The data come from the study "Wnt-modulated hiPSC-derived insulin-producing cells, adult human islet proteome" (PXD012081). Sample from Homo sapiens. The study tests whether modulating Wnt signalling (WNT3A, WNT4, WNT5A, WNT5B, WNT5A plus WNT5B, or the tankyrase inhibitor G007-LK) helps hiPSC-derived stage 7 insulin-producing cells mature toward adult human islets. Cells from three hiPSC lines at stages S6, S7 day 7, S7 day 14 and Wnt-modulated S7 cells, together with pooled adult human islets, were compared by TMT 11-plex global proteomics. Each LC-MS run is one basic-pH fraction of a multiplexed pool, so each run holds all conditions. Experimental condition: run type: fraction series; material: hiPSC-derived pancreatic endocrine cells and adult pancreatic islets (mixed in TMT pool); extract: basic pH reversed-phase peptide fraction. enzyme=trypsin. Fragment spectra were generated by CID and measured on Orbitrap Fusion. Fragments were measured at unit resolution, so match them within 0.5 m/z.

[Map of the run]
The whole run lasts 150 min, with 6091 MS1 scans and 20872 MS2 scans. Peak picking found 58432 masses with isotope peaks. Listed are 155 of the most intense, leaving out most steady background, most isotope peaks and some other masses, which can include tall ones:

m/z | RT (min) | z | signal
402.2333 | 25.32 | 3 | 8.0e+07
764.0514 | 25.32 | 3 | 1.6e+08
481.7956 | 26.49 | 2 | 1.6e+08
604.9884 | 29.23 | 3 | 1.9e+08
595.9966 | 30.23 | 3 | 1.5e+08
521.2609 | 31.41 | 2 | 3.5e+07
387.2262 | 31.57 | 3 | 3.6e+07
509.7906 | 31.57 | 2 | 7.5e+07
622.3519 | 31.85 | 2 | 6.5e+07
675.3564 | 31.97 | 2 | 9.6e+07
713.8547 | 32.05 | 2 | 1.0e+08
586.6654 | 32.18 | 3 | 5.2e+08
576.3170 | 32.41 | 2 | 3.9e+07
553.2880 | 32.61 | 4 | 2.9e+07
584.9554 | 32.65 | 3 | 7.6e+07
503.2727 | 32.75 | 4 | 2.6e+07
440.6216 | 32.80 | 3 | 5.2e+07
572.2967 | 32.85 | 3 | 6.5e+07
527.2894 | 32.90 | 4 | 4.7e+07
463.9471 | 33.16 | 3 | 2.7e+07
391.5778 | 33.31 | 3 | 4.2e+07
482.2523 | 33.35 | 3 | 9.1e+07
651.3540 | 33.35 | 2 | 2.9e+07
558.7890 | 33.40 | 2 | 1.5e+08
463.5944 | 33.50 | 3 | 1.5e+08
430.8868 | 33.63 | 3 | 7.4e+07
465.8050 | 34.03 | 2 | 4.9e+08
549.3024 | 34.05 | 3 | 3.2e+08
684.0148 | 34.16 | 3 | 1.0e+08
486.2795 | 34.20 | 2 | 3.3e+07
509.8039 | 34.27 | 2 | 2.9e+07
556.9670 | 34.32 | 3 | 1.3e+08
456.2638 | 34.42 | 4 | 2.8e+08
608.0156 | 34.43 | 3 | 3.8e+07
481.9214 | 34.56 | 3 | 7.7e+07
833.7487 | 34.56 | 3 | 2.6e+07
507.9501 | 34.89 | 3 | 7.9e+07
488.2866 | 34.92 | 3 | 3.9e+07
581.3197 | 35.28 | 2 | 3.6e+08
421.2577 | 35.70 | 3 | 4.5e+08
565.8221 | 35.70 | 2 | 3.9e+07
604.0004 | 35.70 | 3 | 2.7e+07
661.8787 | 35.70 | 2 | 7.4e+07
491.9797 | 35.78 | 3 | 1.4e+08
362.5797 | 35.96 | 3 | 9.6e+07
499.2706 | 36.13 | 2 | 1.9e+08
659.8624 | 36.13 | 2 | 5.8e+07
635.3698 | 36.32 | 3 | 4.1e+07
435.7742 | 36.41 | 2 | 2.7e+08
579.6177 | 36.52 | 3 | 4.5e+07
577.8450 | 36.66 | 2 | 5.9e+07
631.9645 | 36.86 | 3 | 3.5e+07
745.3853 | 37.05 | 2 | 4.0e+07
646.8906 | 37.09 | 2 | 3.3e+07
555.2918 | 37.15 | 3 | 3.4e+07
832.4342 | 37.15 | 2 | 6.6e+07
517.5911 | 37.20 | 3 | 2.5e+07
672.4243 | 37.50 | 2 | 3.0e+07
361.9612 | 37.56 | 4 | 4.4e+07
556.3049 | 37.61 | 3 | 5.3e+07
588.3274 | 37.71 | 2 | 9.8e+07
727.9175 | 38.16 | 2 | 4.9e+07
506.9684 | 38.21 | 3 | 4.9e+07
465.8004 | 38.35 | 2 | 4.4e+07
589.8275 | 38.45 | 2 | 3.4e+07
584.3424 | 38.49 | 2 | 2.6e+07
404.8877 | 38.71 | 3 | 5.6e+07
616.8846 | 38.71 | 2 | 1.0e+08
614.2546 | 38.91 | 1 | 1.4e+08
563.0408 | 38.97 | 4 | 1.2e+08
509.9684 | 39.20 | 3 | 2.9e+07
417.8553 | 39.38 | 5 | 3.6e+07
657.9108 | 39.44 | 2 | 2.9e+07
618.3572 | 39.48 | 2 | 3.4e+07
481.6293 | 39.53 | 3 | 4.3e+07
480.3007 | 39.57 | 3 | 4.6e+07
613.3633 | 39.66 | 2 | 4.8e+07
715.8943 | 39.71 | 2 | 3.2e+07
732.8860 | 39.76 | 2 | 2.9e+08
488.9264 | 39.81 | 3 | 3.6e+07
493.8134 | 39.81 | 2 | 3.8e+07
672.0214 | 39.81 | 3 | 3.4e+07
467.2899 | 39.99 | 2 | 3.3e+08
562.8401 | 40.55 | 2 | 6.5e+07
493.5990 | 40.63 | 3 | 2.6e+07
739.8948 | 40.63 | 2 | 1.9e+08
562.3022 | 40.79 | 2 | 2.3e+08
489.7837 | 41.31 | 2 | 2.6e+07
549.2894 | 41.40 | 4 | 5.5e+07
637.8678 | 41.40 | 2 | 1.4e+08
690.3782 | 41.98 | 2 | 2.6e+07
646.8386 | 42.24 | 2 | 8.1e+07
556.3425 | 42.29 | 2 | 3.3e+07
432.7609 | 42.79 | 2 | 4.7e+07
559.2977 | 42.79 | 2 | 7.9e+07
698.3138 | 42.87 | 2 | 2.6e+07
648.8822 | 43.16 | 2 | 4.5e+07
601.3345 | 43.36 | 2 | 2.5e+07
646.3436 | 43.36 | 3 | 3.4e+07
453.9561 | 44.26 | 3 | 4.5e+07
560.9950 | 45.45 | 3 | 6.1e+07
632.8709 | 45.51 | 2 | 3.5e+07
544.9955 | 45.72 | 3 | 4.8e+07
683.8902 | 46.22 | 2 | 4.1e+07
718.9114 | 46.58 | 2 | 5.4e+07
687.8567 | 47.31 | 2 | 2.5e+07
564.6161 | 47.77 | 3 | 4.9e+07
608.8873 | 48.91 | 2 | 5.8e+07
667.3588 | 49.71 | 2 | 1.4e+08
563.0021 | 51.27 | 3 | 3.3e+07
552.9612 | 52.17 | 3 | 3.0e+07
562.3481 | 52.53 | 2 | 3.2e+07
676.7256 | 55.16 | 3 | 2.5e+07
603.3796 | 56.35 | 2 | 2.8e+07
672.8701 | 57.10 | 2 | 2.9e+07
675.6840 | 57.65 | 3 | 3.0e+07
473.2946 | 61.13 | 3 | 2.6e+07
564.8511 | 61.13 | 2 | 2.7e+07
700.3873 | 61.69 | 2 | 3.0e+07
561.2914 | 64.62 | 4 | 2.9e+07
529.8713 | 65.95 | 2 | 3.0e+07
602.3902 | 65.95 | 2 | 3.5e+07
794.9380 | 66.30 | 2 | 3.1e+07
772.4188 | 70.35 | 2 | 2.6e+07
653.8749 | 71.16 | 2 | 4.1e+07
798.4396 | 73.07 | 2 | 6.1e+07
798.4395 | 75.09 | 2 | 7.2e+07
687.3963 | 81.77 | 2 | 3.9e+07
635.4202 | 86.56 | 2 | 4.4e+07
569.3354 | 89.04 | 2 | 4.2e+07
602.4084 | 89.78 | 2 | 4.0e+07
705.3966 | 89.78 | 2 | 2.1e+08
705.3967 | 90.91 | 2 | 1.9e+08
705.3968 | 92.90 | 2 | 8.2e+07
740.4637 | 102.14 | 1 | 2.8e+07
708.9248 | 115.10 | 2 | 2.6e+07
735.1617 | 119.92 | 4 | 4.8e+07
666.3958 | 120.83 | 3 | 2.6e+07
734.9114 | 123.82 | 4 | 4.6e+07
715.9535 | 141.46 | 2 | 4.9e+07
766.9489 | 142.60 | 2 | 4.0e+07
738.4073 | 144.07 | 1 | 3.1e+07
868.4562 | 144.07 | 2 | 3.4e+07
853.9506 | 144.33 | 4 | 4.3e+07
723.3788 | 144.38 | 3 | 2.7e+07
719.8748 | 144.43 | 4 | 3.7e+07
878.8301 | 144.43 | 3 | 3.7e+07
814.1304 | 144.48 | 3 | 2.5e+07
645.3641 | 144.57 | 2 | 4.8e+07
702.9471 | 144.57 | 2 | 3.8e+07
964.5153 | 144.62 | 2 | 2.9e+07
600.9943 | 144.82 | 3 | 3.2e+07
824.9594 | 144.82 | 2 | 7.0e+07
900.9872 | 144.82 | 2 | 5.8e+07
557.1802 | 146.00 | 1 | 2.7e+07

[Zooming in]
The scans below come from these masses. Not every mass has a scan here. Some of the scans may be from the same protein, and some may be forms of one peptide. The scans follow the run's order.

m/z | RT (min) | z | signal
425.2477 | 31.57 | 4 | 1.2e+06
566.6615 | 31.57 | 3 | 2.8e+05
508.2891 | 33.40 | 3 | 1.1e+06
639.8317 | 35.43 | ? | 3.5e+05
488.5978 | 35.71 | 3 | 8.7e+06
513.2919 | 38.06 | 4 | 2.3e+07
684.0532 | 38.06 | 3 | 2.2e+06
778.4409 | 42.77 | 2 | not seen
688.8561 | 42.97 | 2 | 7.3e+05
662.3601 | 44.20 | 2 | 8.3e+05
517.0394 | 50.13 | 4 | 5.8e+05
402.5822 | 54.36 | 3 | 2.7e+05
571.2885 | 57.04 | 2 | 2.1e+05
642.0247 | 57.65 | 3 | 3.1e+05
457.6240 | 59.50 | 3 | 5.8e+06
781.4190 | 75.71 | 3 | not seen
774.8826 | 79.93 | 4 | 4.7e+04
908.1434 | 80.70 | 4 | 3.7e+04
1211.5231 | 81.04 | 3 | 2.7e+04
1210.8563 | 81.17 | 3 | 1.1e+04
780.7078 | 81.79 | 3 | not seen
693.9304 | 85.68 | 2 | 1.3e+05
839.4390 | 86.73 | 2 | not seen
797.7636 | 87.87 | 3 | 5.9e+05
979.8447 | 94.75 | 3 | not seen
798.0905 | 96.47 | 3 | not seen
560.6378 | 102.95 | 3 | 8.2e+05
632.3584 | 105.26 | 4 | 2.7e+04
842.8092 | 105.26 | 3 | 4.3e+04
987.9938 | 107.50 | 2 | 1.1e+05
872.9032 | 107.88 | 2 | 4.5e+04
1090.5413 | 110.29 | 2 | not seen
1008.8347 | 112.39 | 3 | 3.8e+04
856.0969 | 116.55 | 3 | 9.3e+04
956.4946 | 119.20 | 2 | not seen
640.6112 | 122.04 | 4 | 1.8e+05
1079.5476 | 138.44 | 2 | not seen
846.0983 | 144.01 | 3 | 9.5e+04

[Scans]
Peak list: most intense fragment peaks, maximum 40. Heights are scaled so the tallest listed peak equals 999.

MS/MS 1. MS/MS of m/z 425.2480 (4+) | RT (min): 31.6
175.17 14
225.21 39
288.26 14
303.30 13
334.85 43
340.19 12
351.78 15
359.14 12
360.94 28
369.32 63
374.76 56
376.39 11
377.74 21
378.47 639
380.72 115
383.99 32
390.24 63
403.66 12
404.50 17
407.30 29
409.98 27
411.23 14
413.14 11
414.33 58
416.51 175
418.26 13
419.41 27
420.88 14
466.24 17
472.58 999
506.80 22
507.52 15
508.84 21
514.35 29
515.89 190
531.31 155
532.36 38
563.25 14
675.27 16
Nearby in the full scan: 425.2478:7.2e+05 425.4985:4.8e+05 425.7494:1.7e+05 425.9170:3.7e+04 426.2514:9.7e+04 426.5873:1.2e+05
Assigned peaks: b5^2 at 472.58; y6^2 at 378.47; b6^2 at 515.89; y3 at 416.51; y4 at 531.31; y6-H2O^2 at 369.32; y5^2 at 334.85; y4 13C at 532.36; y4-NH3 at 514.35
Candidate: (tmt)-AK(tmt)LGDSHDLQR [almost certain]
Source protein: Spectrin alpha chain, non-erythrocytic 1 (SPTAN1, Q13813)

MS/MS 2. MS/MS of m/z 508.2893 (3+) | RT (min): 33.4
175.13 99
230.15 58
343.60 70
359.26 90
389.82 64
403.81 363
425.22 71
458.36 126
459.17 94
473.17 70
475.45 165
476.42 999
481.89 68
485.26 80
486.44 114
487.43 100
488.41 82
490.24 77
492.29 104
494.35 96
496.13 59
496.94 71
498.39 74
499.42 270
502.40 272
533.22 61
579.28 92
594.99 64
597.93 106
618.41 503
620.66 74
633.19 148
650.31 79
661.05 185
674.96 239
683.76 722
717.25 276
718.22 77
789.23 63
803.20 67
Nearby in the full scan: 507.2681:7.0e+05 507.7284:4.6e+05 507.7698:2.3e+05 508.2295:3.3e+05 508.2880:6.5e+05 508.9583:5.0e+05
Assigned peaks: b10^2 at 618.41; b5^2 at 403.81; y7 at 717.25; prec-H2O^3 at 502.40; b11^2 at 674.96; y11^2 at 597.93; y1 at 175.13; b3 at 579.28; y7^2 at 359.26; b4 at 650.31; y7 13C at 718.22; y5 at 533.22
Candidate: (tmt)-VSYARPSSASIR [almost certain]
Source protein: ELAV-like protein 2 (ELAVL2, Q12926) (or a close relative)

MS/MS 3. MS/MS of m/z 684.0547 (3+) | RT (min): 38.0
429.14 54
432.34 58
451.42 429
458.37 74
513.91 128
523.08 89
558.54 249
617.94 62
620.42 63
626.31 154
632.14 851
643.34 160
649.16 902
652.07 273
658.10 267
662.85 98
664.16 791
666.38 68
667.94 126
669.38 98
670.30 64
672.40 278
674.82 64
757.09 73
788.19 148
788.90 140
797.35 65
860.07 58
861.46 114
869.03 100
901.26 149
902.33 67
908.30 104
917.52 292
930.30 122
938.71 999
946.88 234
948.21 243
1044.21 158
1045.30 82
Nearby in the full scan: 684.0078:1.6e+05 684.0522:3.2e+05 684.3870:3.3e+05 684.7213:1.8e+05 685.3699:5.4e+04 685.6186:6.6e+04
Assigned peaks: b13^2 at 938.71; b6^2 or a3 at 558.54; b13^3 at 626.31; y13^2 at 861.46; b2 at 458.37; y12^2 at 797.35
Candidate: (tmt)-VEQATK(tmt)PSFESGRR [highly likely]
Source protein: RNA-binding motif protein, X chromosome (RBMX, P38159)

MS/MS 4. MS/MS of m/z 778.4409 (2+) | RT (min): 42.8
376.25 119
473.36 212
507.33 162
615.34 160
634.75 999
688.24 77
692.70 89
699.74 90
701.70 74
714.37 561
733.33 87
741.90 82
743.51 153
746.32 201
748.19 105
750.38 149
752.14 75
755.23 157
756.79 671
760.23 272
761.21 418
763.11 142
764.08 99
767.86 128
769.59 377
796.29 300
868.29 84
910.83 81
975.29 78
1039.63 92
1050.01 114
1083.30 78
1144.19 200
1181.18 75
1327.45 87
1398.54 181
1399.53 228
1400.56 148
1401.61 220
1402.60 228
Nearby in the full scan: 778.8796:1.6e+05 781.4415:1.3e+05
Assigned peaks: prec-H2O^2 at 769.59; y2 at 473.36; b5 at 755.23; y1 at 376.25; b6 at 868.29; b8 at 1083.30; y4 at 688.24
Candidate: (tmt)-TSYSSINTPK(tmt) [highly likely]
Source protein: Serine-rich coiled-coil domain-containing protein 2 (CCSER2, Q9H7U1)

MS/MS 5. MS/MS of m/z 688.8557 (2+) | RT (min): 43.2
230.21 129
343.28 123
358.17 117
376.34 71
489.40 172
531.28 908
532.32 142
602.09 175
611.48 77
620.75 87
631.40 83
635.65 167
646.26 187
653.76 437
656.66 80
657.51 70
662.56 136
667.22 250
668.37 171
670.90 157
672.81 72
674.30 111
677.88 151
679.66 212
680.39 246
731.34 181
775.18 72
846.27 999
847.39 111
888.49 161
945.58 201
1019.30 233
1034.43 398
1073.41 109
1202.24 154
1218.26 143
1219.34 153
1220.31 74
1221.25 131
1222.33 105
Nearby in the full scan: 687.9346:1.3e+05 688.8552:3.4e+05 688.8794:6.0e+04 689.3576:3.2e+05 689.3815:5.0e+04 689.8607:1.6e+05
Assigned peaks: b5 at 846.27; y4 at 531.28; y8 at 1019.30; prec-H2O^2 at 679.66; b6 at 945.58; y5 at 646.26; b4 at 731.34; b3 at 602.09; b2 at 489.40; y7 at 888.49; y4 13C at 532.32; b1 at 358.17; b5 13C at 847.39; b7 at 1073.41; y6 at 775.18
Candidate: (tmt)-QMLEDVQER [almost certain]
Source protein: Conserved oligomeric Golgi complex subunit 3 (COG3, Q96JB2)

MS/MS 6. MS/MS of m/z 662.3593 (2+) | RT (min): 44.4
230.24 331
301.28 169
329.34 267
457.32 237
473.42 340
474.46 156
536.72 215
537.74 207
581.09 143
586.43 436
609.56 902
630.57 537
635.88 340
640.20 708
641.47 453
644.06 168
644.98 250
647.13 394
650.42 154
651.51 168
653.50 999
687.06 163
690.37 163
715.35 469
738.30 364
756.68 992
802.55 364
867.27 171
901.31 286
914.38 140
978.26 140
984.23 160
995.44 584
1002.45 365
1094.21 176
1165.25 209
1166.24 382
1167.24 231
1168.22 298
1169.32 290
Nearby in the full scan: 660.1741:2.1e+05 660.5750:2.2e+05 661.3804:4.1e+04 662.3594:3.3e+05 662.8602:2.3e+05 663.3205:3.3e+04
Assigned peaks: prec-H2O^2 at 653.50; y5 at 609.56; y8 at 995.44; b4 at 715.35; b3 at 586.43; b7 at 1002.45; y6 at 738.30; b5 at 802.55; b6 at 901.31; b1 at 329.34; b2 at 457.32; y7 at 867.27; a1 at 301.28
Candidate: (tmt)-VQEESVTFR [almost certain]
Source protein: Cell cycle checkpoint protein RAD1 (RAD1, O60671)

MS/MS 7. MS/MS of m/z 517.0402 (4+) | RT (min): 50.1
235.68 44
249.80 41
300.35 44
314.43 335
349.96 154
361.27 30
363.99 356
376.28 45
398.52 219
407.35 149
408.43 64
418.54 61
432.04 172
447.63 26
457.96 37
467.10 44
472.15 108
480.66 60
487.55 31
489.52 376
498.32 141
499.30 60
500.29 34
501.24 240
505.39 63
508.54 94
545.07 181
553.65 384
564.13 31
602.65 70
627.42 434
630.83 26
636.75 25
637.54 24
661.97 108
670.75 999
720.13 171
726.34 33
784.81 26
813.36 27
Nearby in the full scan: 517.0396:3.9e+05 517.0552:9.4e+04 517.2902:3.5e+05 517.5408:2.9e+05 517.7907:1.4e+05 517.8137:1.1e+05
Assigned peaks: y7^2 at 670.75; y5^2 at 553.65; y4^2 at 489.52; b4^2 at 363.99; b3^2 at 314.43; b5-H2O^2 at 398.52; b7^2 at 545.07; y3^2 at 432.04; y8^2 at 720.13; b5^2 at 407.35; b2 at 498.32; y2 at 505.39; b2 13C at 499.30; y1 at 376.28; b2^2 at 249.80; b4 at 726.34; b1 at 361.27; b5 at 813.36
Candidate: (tmt)-MHEVSFQDK(tmt)EK(tmt) [almost certain]
Source protein: Kinesin heavy chain isoform 5C (KIF5C, O60282)

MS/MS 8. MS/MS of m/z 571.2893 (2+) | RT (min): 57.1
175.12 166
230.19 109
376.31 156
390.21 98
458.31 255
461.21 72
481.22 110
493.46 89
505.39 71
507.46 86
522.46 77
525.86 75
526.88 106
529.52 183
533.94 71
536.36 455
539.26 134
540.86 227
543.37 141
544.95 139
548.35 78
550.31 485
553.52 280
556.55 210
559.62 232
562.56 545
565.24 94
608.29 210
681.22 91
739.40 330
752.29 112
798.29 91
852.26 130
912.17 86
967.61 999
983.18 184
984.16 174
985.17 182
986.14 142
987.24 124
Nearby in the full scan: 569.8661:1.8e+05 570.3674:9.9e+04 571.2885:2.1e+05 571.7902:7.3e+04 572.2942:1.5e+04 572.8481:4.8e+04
Assigned peaks: b6 at 967.61; prec-H2O^2 at 562.56; b4 at 739.40; b3 at 608.29; y1 at 175.12; b5 at 852.26; y6 at 752.29; b1 at 390.21; y5 at 681.22; b2 at 461.21
Candidate: (tmt)-C(cam)AFMLDR [almost certain]
Source protein: Isoform 2 of Myomegalin (PDE4DIP, Q5VU43-2) (or a close relative)

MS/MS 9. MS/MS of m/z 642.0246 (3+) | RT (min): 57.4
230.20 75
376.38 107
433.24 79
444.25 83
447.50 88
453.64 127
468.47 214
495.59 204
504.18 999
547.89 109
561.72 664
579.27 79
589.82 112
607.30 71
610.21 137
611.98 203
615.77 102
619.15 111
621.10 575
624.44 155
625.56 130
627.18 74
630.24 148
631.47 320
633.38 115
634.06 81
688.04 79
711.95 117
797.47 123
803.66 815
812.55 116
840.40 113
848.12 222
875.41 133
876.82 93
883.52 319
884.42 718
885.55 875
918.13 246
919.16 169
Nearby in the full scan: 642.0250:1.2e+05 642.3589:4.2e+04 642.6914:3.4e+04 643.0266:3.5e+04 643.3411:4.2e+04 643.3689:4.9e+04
Assigned peaks: y4^2 at 504.18; y9-H2O^2 or b5 at 803.66; y5^2 at 561.72; y9^2 at 812.55; y6^2 at 619.15; y1 at 376.38; y3^2 at 447.50; a2 at 433.24
Candidate: (tmt)-AC(cam)NLDDIC(cam)K(tmt)K(tmt) [almost certain]
Source protein: GDNF family receptor alpha-1 (GFRA1, P56159)

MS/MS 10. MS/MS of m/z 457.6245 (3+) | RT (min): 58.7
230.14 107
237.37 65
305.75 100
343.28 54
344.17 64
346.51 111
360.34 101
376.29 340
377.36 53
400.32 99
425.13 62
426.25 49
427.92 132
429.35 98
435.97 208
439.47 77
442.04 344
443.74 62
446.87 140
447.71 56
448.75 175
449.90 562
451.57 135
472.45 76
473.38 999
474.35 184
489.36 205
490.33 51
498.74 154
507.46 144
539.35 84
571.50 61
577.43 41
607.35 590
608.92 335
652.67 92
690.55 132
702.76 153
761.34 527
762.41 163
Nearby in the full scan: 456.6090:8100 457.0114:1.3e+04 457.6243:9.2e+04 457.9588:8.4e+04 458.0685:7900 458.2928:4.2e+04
Assigned peaks: b5^2 at 442.04; y1 at 376.29; y2 at 489.36; b6^2 at 498.74; b4^2 at 360.34; y3 at 652.67; b3-NH3 at 539.35; y2-NH3 at 472.45; b2-H2O at 425.13; y1 13C at 377.36; y2 13C at 490.33
Candidate: (tmt)-RGLYYLK(tmt) [more likely than not] / (tmt)-LAYIAHPK(tmt) [less likely]
Another sequence also explains some of the peaks.
Source protein: Superkiller complex protein 3 (SKIC3, Q6PGP7), if the peptide is right

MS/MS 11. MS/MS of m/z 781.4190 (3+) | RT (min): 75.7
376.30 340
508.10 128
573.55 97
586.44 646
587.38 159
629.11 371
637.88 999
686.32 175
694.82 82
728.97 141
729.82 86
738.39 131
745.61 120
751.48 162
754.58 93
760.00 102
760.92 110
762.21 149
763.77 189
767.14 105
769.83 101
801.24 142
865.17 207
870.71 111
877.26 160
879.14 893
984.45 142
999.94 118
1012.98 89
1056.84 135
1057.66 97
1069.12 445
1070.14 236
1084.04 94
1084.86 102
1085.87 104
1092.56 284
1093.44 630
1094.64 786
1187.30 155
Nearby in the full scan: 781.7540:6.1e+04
Assigned peaks: y7^2 at 637.88; b11^2 at 879.14; y3 at 586.44; y1 at 376.30; y3 13C at 587.38; b13^2 at 984.45; b4 at 738.39; y5^2 at 508.10; y13^2 at 999.94; y6^2 at 573.55; y8^2 at 694.82
Candidate: (tmt)-NSC(cam)FSEDQMAK(tmt)PIK(tmt) [almost certain]
Source protein: Serine/threonine-protein kinase SMG1 (SMG1, Q96Q15)

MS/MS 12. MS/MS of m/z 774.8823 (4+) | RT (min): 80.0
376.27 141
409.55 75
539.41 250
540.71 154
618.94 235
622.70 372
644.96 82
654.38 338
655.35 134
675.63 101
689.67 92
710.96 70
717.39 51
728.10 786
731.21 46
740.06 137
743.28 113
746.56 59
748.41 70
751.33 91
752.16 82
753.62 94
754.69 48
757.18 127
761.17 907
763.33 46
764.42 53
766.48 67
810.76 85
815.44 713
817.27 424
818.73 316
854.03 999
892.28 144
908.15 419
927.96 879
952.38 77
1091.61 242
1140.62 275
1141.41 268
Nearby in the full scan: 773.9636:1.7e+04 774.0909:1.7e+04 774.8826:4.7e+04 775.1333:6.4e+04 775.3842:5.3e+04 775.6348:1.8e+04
Assigned peaks: b15^3 at 761.17; b11^2 at 927.96; b14^3 at 728.10; b16^3 at 815.44; y4 at 817.27; b18^3 at 908.15; b6^2 or y8^2 at 622.70; y3 at 654.38; b15^2 at 1140.62; y2 at 539.41; b11^3 at 618.94; b9^3 at 540.71; b10^2 at 892.28; y1 at 376.27; y3 13C at 655.35; b2 at 743.28; b13^3 at 689.67; b9^2 at 810.76; y4^2 at 409.55
Candidate: (tmt)-K(tmt)RDQEEEMDYAPDDVYDYK(tmt) [almost certain]
Source protein: RNA polymerase II-associated factor 1 homolog (PAF1, Q8N7H5)

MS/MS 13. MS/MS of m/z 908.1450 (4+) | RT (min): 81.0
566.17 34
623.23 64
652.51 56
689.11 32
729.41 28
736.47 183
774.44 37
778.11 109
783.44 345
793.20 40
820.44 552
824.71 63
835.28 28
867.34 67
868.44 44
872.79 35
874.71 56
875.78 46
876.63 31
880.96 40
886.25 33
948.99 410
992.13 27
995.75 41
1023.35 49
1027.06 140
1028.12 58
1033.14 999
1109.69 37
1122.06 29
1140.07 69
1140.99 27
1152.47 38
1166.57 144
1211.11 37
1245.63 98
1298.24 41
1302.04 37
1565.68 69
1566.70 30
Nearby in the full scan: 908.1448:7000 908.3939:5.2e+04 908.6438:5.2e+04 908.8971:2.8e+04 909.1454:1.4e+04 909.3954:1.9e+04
Assigned peaks: b17^2 at 1033.14; b13^2 at 820.44; b15^2 at 948.99; y14^2 or y6 at 783.44; b11^2 at 736.47; b20^2 at 1166.57; y8 at 1027.06; b22^2 at 1245.63; y14 at 1565.68; y16^2 at 867.34; y5 at 623.23; y8 13C at 1028.12; y11 at 1298.24; y18^2 at 995.75; b23^2 at 1302.04; y4 at 566.17; y14 13C at 1566.70
Candidate: (tmt)-C(cam)GPC(cam)RPEGC(cam)PAPAPC(cam)PAPGISALDEC(cam)GC(cam)C(cam)AR [highly likely]
Source protein: Insulin-like growth factor-binding protein-like 1 (IGFBPL1, Q8WX77)

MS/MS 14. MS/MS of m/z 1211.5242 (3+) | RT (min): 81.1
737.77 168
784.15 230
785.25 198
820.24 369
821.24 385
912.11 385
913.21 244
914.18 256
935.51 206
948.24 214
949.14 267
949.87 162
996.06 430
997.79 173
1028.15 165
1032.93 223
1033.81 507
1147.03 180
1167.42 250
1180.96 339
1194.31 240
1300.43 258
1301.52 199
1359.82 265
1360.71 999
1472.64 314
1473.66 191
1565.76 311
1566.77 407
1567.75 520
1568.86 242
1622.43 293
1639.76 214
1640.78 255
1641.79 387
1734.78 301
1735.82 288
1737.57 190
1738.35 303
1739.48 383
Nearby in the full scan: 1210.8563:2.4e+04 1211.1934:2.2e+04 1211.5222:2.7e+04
Assigned peaks: y18^2 at 996.06; y7 at 912.11; y14 at 1565.76; b15^2 at 949.14; b24^2 at 1359.82; b13 13C at 1640.78; y7 13C at 913.21; b17^2 at 1032.93; b13 at 1639.76; b16^2 at 997.79
Candidate: (tmt)-C(cam)GPC(cam)RPEGC(cam)PAPAPC(cam)PAPGISALDEC(cam)GC(cam)C(cam)AR isolated at M+3 [about even]
Source protein: Insulin-like growth factor-binding protein-like 1 (IGFBPL1, Q8WX77), if the peptide is right

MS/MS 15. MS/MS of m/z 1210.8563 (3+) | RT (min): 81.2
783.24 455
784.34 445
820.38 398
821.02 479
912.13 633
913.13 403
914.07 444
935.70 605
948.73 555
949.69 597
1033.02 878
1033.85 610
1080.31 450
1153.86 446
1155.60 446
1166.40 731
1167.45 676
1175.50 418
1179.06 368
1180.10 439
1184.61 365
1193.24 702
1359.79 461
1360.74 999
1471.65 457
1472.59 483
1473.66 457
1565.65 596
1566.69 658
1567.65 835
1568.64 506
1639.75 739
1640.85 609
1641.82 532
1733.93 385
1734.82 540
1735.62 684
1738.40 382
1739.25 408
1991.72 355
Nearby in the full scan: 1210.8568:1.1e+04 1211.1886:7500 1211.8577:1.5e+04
Assigned peaks: b17^2 at 1033.02; b13 at 1639.75; b20^2 at 1166.40; y14 13C at 1566.69; b13 13C at 1640.85; y14 at 1565.65; b15^2 at 948.73; b11 13C at 1472.59; b24^2 at 1359.79; b11 at 1471.65; y6 at 783.24; y20^2 at 1080.31; b13^2 at 820.38
Candidate: (tmt)-C(cam)GPC(cam)RPEGC(cam)PAPAPC(cam)PAPGISALDEC(cam)GC(cam)C(cam)AR isolated at M+1 [highly likely]
Source protein: Insulin-like growth factor-binding protein-like 1 (IGFBPL1, Q8WX77)

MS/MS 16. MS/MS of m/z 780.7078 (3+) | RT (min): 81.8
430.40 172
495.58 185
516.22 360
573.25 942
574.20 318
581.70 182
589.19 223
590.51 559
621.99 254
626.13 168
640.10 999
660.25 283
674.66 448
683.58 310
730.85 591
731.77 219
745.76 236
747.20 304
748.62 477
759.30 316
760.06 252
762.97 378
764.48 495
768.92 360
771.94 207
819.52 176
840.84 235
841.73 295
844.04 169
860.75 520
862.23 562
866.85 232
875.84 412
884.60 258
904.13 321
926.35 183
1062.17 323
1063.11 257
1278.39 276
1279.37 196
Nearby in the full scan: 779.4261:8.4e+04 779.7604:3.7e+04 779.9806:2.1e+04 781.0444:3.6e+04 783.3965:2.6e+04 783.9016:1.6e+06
Assigned peaks: b10^2 at 640.10; y5 at 573.25; b12-H2O^2 at 730.85; y8 at 862.23; y4 at 516.22; y10 at 1062.17; y5 13C at 574.20; b11^2 at 683.58; y7 at 747.20; y6 at 660.25; b10 at 1278.39; b15^2 at 884.60; y10 13C at 1063.11; b14^2 at 840.84; b10 13C at 1279.37; y11^2 at 581.70; b2 at 430.40
Candidate: (tmt)-TVSQQSFDGVSLDSSGPEDR [highly likely]
Source protein: Bridge-like lipid transfer protein family member 3A (BLTP3A, Q6BDS2)

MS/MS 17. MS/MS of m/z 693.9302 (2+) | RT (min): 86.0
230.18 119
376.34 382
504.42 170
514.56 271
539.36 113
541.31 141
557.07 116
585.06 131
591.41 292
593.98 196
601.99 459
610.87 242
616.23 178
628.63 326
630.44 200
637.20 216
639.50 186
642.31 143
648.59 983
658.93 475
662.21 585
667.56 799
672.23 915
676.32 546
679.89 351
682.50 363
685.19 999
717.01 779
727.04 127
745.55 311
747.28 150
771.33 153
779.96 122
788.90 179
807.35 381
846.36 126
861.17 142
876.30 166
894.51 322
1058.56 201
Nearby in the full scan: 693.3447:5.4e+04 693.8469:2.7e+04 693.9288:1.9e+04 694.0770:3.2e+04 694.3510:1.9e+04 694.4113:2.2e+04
Assigned peaks: prec-H2O^2 at 685.19; y6 at 745.55; y9 at 1058.56; y5 at 616.23; b5 at 771.33; b4 at 642.31; b3 at 541.31; y7 at 846.36
Candidate: (tmt)-VLVTETQVIR [highly likely]
Source protein: Gamma-tubulin complex component 5 (TUBGCP5, Q96RT8)

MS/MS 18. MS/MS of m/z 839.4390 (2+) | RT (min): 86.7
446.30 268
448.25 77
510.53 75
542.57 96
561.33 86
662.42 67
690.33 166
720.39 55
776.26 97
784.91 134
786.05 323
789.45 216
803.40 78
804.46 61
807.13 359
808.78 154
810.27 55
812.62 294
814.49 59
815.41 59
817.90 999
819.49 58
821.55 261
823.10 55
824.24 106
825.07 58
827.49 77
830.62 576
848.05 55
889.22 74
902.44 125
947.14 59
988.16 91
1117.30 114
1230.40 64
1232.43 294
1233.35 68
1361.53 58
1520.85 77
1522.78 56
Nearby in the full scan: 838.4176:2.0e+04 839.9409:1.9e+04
Assigned peaks: prec-H2O^2 at 830.62; b9 at 1232.43; y4 at 446.30; b5 at 789.45; b4 at 690.33; b6 at 902.44; y10 or b8 at 1117.30; y7 at 776.26; y9 at 988.16; b3 or y5 at 561.33; b2 at 448.25; y8 at 889.22; b9 13C at 1233.35; y11 at 1230.40; y12 at 1361.53
Candidate: (tmt)-SMIEVLNTDSSPR [almost certain]
Source protein: Tetratricopeptide repeat protein 13 (TTC13, Q8NBP0)

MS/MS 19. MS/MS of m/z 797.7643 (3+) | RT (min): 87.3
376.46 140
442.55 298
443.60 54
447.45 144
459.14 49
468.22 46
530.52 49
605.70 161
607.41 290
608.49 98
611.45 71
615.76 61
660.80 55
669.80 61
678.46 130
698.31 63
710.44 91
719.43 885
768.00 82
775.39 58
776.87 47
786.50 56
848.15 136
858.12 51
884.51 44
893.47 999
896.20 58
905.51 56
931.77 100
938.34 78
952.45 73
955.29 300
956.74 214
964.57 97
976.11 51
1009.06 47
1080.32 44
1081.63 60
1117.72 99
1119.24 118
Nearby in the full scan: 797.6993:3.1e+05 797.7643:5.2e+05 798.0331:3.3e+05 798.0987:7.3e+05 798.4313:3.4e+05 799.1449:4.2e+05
Assigned peaks: b14^2 at 893.47; y6 at 955.29; b2 at 442.55; y3 at 607.41; b9^2 at 605.70; y2 at 447.45; y1 at 376.46; y4 at 678.46; y3 13C at 608.49; b7 at 952.45; y5-NH3 at 775.39; b2 13C at 443.60
Candidate: (tmt)-VLPPNTTQEQVYNAC(cam)AK(tmt) [almost certain]
Source protein: Kinesin heavy chain isoform 5C (KIF5C, O60282)

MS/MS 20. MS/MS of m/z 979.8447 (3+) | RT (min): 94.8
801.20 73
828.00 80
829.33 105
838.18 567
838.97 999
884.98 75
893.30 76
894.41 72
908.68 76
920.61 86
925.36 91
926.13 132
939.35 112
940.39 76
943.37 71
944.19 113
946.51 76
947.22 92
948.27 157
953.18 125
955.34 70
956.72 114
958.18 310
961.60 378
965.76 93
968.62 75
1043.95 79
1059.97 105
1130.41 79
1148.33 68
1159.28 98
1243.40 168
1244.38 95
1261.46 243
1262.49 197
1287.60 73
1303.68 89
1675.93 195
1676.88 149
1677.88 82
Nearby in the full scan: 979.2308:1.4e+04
Assigned peaks: none
Candidate: none found

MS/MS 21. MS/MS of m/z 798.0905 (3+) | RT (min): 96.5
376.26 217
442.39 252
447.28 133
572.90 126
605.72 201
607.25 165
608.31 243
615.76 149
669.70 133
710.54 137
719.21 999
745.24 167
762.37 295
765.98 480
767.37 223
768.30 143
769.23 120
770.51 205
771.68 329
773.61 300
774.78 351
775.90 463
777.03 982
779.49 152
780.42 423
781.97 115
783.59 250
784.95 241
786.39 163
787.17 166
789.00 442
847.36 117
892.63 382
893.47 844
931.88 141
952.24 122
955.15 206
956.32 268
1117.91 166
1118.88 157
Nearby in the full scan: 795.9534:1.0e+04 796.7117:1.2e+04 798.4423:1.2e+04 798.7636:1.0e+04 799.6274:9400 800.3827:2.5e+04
Assigned peaks: b11^2 at 719.21; b14^2 at 893.47; b2 at 442.39; y1 at 376.26; b9^2 at 605.72; y3 at 607.25; b11-H2O^2 at 710.54; y2 at 447.28; b10^2 at 669.70
Candidate: (tmt)-VLPPN(deam)TTQEQVYNAC(cam)AK(tmt) [less likely] / (tmt)-VLPPNTTQ(deam)EQVYNAC(cam)AK(tmt) [less likely] / (tmt)-VLPPNTTQEQVYN(deam)AC(cam)AK(tmt) [less likely] / (tmt)-VLPPNTTQEQ(deam)VYNAC(cam)AK(tmt) [less likely]
The site of the modification is ambiguous.
Source protein: Kinesin heavy chain isoform 5C (KIF5C, O60282)

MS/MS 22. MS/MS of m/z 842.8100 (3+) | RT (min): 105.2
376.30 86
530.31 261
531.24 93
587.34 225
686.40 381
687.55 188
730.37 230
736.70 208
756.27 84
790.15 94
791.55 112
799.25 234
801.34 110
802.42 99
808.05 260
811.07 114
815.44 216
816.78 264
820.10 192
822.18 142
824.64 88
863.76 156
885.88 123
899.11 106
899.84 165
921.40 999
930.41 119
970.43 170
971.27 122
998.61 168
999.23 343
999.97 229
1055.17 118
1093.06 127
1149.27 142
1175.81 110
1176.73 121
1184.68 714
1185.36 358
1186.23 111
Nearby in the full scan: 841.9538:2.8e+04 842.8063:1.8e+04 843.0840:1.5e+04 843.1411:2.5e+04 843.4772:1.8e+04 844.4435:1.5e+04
Assigned peaks: b13^2 at 921.40; y5 at 686.40; y15^2 or b15^2 at 999.23; y3 or b3 at 530.31; b11^2 at 799.25; y4 at 587.34; y10^2 at 736.70; y5 13C at 687.55; b14^2 at 970.43; b12^2 at 863.76; y13^2 at 885.88; y7 at 930.41; y6 at 801.34; b11-H2O^2 at 790.15; y1 at 376.30; b5 at 756.27
Candidate: (tmt)-GNEPEIGEALK(tmt)EDVGPGK(tmt) [almost certain]
Source protein: Aldo-keto reductase family 1 member A1 (AKR1A1, P14550)

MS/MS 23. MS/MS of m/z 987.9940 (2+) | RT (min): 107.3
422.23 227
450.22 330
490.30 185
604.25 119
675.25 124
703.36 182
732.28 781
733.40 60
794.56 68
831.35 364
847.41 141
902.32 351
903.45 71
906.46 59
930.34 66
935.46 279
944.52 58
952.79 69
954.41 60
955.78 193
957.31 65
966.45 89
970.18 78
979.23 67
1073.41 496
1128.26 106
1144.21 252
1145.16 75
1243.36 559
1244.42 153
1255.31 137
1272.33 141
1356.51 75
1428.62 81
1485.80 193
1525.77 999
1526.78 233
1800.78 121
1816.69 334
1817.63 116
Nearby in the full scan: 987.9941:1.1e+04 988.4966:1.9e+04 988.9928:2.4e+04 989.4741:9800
Assigned peaks: y13 at 1525.77; y5 at 732.28; b10 at 1243.36; y8 at 1073.41; b6 at 831.35; b7 at 902.32; b2 at 450.22; y9 at 1144.21; y13 13C at 1526.78; a2 at 422.23; b12 at 1485.80; y3 at 490.30; b5 at 703.36; b10 13C at 1244.42; y10 at 1272.33; y6 at 847.41; a5 at 675.25; b14 at 1800.78; b4 at 604.25; b9 at 1128.26; y12 at 1428.62; b11 at 1356.51; y9 13C at 1145.16; b7 13C at 903.45; y5 13C at 733.40
Candidate: (tmt)-GYPGVQAPEDLEWER [almost certain]
Source protein: Secretogranin-1 (CHGB, P05060)

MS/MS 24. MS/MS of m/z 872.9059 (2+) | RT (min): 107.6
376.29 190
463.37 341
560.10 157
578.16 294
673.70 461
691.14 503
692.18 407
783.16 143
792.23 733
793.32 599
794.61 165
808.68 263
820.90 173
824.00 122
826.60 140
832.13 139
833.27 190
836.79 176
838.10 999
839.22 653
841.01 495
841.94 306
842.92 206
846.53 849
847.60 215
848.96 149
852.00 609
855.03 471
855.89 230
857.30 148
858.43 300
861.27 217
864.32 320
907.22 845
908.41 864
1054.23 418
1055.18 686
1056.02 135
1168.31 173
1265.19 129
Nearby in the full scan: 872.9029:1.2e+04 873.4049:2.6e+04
Assigned peaks: b7 at 838.10; y6 at 907.22; y5 at 792.23; b7 13C at 839.22; b6 at 691.14; y7 at 1054.23; y2 at 463.37; b5 at 578.16; y12^2 at 808.68; y1 at 376.29; b5-H2O at 560.10
Candidate: (ac)-SGDEM(ox)IFDPTMSK(tmt) [almost certain]
Source protein: Eukaryotic translation initiation factor 2 subunit 2 (EIF2S2, P20042)

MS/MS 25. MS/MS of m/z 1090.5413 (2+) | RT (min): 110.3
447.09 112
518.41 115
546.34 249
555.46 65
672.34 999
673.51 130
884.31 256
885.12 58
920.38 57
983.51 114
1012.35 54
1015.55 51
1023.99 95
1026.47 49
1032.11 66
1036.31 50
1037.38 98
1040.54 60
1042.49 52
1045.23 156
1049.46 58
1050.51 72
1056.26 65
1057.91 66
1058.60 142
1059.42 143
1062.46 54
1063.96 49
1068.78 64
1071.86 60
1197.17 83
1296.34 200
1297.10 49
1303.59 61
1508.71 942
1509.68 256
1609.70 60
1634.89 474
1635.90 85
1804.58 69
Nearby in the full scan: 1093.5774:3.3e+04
Assigned peaks: y4 at 672.34; b11 at 1508.71; y12 at 1634.89; b11 13C at 1509.68; y6 at 884.31; b3 at 546.34; b9 at 1296.34; y4 13C at 673.51; a3 at 518.41; y7 at 983.51; b2 at 447.09; b7 at 1037.38; y12 13C at 1635.90; b8 at 1197.17; b14 at 1804.58; y9 at 1303.59; y6 13C at 885.12
Candidate: (tmt)-C(cam)GVPFSC(cam)C(cam)VPDPAQK(tmt) [almost certain]
Source protein: Tetraspanin-14 (TSPAN14, Q8NG11)

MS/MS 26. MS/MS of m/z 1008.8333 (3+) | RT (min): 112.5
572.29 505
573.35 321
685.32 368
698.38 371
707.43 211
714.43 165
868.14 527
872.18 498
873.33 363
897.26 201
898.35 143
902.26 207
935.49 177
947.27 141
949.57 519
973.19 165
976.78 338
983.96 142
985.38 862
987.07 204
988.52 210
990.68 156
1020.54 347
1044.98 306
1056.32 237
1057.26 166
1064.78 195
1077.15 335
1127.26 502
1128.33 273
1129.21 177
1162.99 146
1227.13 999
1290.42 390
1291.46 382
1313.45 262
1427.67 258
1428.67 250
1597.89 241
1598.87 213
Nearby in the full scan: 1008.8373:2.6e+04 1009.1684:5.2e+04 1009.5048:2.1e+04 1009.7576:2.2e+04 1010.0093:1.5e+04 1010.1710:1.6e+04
Assigned peaks: y23^2 at 1227.13; y9 at 985.38; b15^2 at 868.14; b16^2 at 949.57; b4 at 572.29; y11 at 1127.26; y8 at 872.18; y12 at 1290.42; y12 13C at 1291.46; b5 at 685.32; b18^2 at 1020.54; b19^2 at 1077.15; y11 13C at 1128.33; y13 at 1427.67; y13 13C at 1428.67; b14 at 1597.89; y10 at 1056.32; b14 13C at 1598.87; b12^2 at 707.43; b7 at 897.26; y20^2 at 1064.78; y10 13C at 1057.26; y13^2 at 714.43; b21^2 at 1162.99; b7 13C at 898.35
Candidate: (tmt)-AGVDLPDDEGNTALHYAALGNQPEATR [highly likely]
Source protein: E3 ubiquitin-protein ligase MIB2 (MIB2, Q96AX9)

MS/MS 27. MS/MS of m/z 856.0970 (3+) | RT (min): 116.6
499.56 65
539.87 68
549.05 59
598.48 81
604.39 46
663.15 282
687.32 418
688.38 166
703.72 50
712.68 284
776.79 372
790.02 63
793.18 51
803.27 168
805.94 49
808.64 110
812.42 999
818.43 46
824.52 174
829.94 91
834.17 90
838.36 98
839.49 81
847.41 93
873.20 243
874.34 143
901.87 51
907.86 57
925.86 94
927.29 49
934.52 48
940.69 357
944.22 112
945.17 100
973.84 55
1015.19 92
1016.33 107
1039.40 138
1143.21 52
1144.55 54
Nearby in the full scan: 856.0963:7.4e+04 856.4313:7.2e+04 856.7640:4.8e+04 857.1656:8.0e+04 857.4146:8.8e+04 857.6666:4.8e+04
Assigned peaks: y7 at 687.32; b12^2 at 776.79; b15^2 at 940.69; b11^2 at 712.68; b10^2 at 663.15; y8 at 873.20; b13-NH3^2 or b13-H2O^2 at 803.27; y7 13C at 688.38; y8 13C at 874.34; y9 at 944.22; b14-H2O^2 at 838.36; b14^2 at 847.41; y10 at 1015.19; b9^2 at 598.48; y11 at 1143.21; y9-NH3 at 927.29
Candidate: (tmt)-GLEDHESVVEVQAAWPVGGDSR [highly likely]
Source protein: Growth factor receptor-bound protein 7 (GRB7, Q14451)

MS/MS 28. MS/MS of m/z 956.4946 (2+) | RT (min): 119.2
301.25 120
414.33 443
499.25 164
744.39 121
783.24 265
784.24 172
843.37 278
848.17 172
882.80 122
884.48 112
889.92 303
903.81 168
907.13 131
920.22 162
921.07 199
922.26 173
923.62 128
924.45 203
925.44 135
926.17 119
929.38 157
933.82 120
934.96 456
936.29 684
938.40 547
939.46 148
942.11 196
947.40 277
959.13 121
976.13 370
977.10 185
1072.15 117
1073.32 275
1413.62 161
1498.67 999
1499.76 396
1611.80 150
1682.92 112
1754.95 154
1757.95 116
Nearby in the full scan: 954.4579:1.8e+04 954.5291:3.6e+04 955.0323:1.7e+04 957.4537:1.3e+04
Assigned peaks: y13 at 1498.67; b6 at 936.29; b2 at 414.33; y13 13C at 1499.76; y9 at 976.13; prec-H2O^2 at 947.40; y10-H2O at 1073.32; y9 13C at 977.10; y8 at 848.17; y5 at 499.25; b10 at 1413.62; y14 at 1611.80; b1 at 301.25
Candidate: (tmt)-ALPYFDQGYEAPGVR [more likely than not]
Source protein: Pre-mRNA-splicing factor SPF27 (BCAS2, O75934), if the peptide is right

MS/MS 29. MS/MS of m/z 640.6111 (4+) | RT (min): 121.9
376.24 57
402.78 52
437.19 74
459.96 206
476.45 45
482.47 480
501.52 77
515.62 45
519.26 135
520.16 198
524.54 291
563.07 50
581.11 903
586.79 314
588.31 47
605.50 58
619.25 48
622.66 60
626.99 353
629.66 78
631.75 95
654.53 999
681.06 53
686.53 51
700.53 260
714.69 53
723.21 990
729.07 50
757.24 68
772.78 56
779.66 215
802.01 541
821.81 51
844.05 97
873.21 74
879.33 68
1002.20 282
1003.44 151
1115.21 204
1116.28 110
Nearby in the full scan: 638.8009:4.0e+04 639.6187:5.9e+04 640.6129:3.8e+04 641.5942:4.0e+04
Assigned peaks: y7^2 at 654.53; y8^2 at 723.21; b6 at 802.01; y8^3 at 482.47; b10^2 at 626.99; y11^3 at 586.79; y5^2 at 524.54; b8 at 1002.20; b11^2 at 700.53; y9^2 at 779.66; y4^2 at 459.96; b9 at 1115.21; y9^3 at 520.16; b3 at 519.26; b9 13C at 1116.28; y10^2 at 844.05; y12^3 at 629.66; b8^2 at 501.52; b7 at 873.21; y11^2 at 879.33; y1 at 376.24; y14^3 at 681.06; y3^2 at 402.78
Candidate: (tmt)-GMTPGEAEIHFLENAK(tmt)K(tmt) [almost certain]
Source protein: Band 4.1-like protein 1 (EPB41L1, Q9H4G0)

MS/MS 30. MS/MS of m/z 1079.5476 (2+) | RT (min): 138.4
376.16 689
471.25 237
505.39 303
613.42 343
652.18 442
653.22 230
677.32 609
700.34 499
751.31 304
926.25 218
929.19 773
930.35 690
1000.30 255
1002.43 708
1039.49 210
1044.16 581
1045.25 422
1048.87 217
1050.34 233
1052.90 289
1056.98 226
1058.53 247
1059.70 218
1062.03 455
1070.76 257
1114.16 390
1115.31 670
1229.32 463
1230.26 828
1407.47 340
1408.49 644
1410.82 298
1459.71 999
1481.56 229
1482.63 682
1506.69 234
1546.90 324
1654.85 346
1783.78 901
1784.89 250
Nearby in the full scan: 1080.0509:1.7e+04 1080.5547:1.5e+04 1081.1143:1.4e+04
Assigned peaks: y6 at 929.19; y1 at 376.16; y4 at 677.32; y7 at 1044.16; b9 at 1229.32; b4 at 652.18; y7 13C at 1045.25; b8 at 1114.16; y10 at 1407.47; b5 at 751.31; y11 at 1506.69; b4 13C at 653.22; b11 at 1481.56
Candidate: (tmt)-GFAFVTFDDHDSVDK(tmt) [almost certain]
Source protein: Heterogeneous nuclear ribonucleoprotein A1 (HNRNPA1, P09651) (or a close relative)

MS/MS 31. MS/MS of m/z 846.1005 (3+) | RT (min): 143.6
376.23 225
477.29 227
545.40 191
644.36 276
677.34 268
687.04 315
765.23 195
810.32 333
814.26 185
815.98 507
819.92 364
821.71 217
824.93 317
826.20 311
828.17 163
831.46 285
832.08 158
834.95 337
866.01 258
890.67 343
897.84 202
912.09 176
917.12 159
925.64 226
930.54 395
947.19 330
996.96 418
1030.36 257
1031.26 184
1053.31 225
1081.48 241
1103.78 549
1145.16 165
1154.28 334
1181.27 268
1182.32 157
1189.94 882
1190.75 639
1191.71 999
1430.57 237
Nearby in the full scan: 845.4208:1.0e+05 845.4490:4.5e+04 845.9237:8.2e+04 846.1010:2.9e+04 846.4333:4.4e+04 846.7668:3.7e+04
Assigned peaks: y17^2 at 1103.78; y15^2 at 996.96; b14^2 at 930.54; y13^2 at 890.67; y12^2 at 810.32; y14^2 at 947.19; y10^2 at 687.04; b4 at 644.36; y4 at 677.34; b16^2 at 1030.36; b17^2 at 1081.48; y2 at 477.29; y1 at 376.23; y16^2 at 1053.31; b3 or y7^2 at 545.40; y5 at 828.17
Candidate: (tmt)-TTIVIC(cam)C(cam)SPSVFNEAETK(tmt) + a sodium ion in place of a proton (+21.982 Da) (site open) [highly likely]
Source protein: Kinesin heavy chain isoform 5C (KIF5C, O60282)

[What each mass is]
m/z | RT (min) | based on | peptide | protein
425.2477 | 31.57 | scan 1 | (tmt)-AK(tmt)LGDSHDLQR | SPTAN1
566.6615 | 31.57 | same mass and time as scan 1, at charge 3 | (tmt)-AK(tmt)LGDSHDLQR | SPTAN1
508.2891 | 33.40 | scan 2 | (tmt)-VSYARPSSASIR | ELAVL2 (or a close relative)
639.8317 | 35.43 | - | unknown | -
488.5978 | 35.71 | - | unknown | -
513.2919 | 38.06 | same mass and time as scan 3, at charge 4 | (tmt)-VEQATK(tmt)PSFESGRR | RBMX
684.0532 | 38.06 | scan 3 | (tmt)-VEQATK(tmt)PSFESGRR | RBMX
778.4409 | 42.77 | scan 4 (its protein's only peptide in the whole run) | (tmt)-TSYSSINTPK(tmt) | CCSER2 (rests on one peptide)
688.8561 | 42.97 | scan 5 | (tmt)-QMLEDVQER | COG3
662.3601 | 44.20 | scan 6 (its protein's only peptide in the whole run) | (tmt)-VQEESVTFR | RAD1 (rests on one peptide)
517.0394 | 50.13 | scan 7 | (tmt)-MHEVSFQDK(tmt)EK(tmt) | KIF5C
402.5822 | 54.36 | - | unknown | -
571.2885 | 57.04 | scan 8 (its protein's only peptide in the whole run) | (tmt)-C(cam)AFMLDR | PDE4DIP (or a close relative) (rests on one peptide)
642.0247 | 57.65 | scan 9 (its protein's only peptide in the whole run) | (tmt)-AC(cam)NLDDIC(cam)K(tmt)K(tmt) | GFRA1 (rests on one peptide)
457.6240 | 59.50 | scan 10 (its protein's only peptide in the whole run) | (tmt)-RGLYYLK(tmt) (uncertain) | SKIC3, if the peptide is right (rests on one peptide)
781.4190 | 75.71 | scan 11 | (tmt)-NSC(cam)FSEDQMAK(tmt)PIK(tmt) | SMG1
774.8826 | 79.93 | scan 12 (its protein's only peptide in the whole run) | (tmt)-K(tmt)RDQEEEMDYAPDDVYDYK(tmt) | PAF1 (rests on one peptide)
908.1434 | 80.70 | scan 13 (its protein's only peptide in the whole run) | (tmt)-C(cam)GPC(cam)RPEGC(cam)PAPAPC(cam)PAPGISALDEC(cam)GC(cam)C(cam)AR | IGFBPL1 (rests on one peptide)
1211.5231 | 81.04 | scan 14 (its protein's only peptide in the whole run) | (tmt)-C(cam)GPC(cam)RPEGC(cam)PAPAPC(cam)PAPGISALDEC(cam)GC(cam)C(cam)AR isolated at M+3 (uncertain) | IGFBPL1, if the peptide is right (rests on one peptide)
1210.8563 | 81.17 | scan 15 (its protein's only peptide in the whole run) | (tmt)-C(cam)GPC(cam)RPEGC(cam)PAPAPC(cam)PAPGISALDEC(cam)GC(cam)C(cam)AR isolated at M+1 | IGFBPL1 (rests on one peptide)
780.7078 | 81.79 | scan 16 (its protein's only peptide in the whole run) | (tmt)-TVSQQSFDGVSLDSSGPEDR | BLTP3A (rests on one peptide)
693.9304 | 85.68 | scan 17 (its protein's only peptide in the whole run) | (tmt)-VLVTETQVIR | TUBGCP5 (rests on one peptide)
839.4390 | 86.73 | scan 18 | (tmt)-SMIEVLNTDSSPR | TTC13
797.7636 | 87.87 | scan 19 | (tmt)-VLPPNTTQEQVYNAC(cam)AK(tmt) | KIF5C
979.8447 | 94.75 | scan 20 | unknown | -
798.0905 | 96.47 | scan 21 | (tmt)-VLPPN(deam)TTQEQVYNAC(cam)AK(tmt) (site uncertain) | KIF5C
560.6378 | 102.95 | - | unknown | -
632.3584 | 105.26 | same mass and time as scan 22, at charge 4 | (tmt)-GNEPEIGEALK(tmt)EDVGPGK(tmt) | AKR1A1
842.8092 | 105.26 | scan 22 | (tmt)-GNEPEIGEALK(tmt)EDVGPGK(tmt) | AKR1A1
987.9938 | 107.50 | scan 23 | (tmt)-GYPGVQAPEDLEWER | CHGB
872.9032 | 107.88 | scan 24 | (ac)-SGDEM(ox)IFDPTMSK(tmt) | EIF2S2
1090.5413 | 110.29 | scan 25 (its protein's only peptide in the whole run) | (tmt)-C(cam)GVPFSC(cam)C(cam)VPDPAQK(tmt) | TSPAN14 (rests on one peptide)
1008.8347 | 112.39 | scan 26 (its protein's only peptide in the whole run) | (tmt)-AGVDLPDDEGNTALHYAALGNQPEATR | MIB2 (rests on one peptide)
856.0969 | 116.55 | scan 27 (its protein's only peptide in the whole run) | (tmt)-GLEDHESVVEVQAAWPVGGDSR | GRB7 (rests on one peptide)
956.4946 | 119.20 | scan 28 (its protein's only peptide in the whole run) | (tmt)-ALPYFDQGYEAPGVR (uncertain) | BCAS2, if the peptide is right (rests on one peptide)
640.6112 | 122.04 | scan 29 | (tmt)-GMTPGEAEIHFLENAK(tmt)K(tmt) | EPB41L1
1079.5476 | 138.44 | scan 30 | (tmt)-GFAFVTFDDHDSVDK(tmt) | HNRNPA1 (or a close relative)
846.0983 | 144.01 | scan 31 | (tmt)-TTIVIC(cam)C(cam)SPSVFNEAETK(tmt) with a sodium ion in place of a proton (+21.982 Da) (unlocalised) | KIF5C

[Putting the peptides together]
- Scans 7, 19, 21 and 31: 3 peptides of Kinesin heavy chain isoform 5C (KIF5C, O60282). These scans cover residues 52-68, 298-315 and 677-687 of its 957 residues.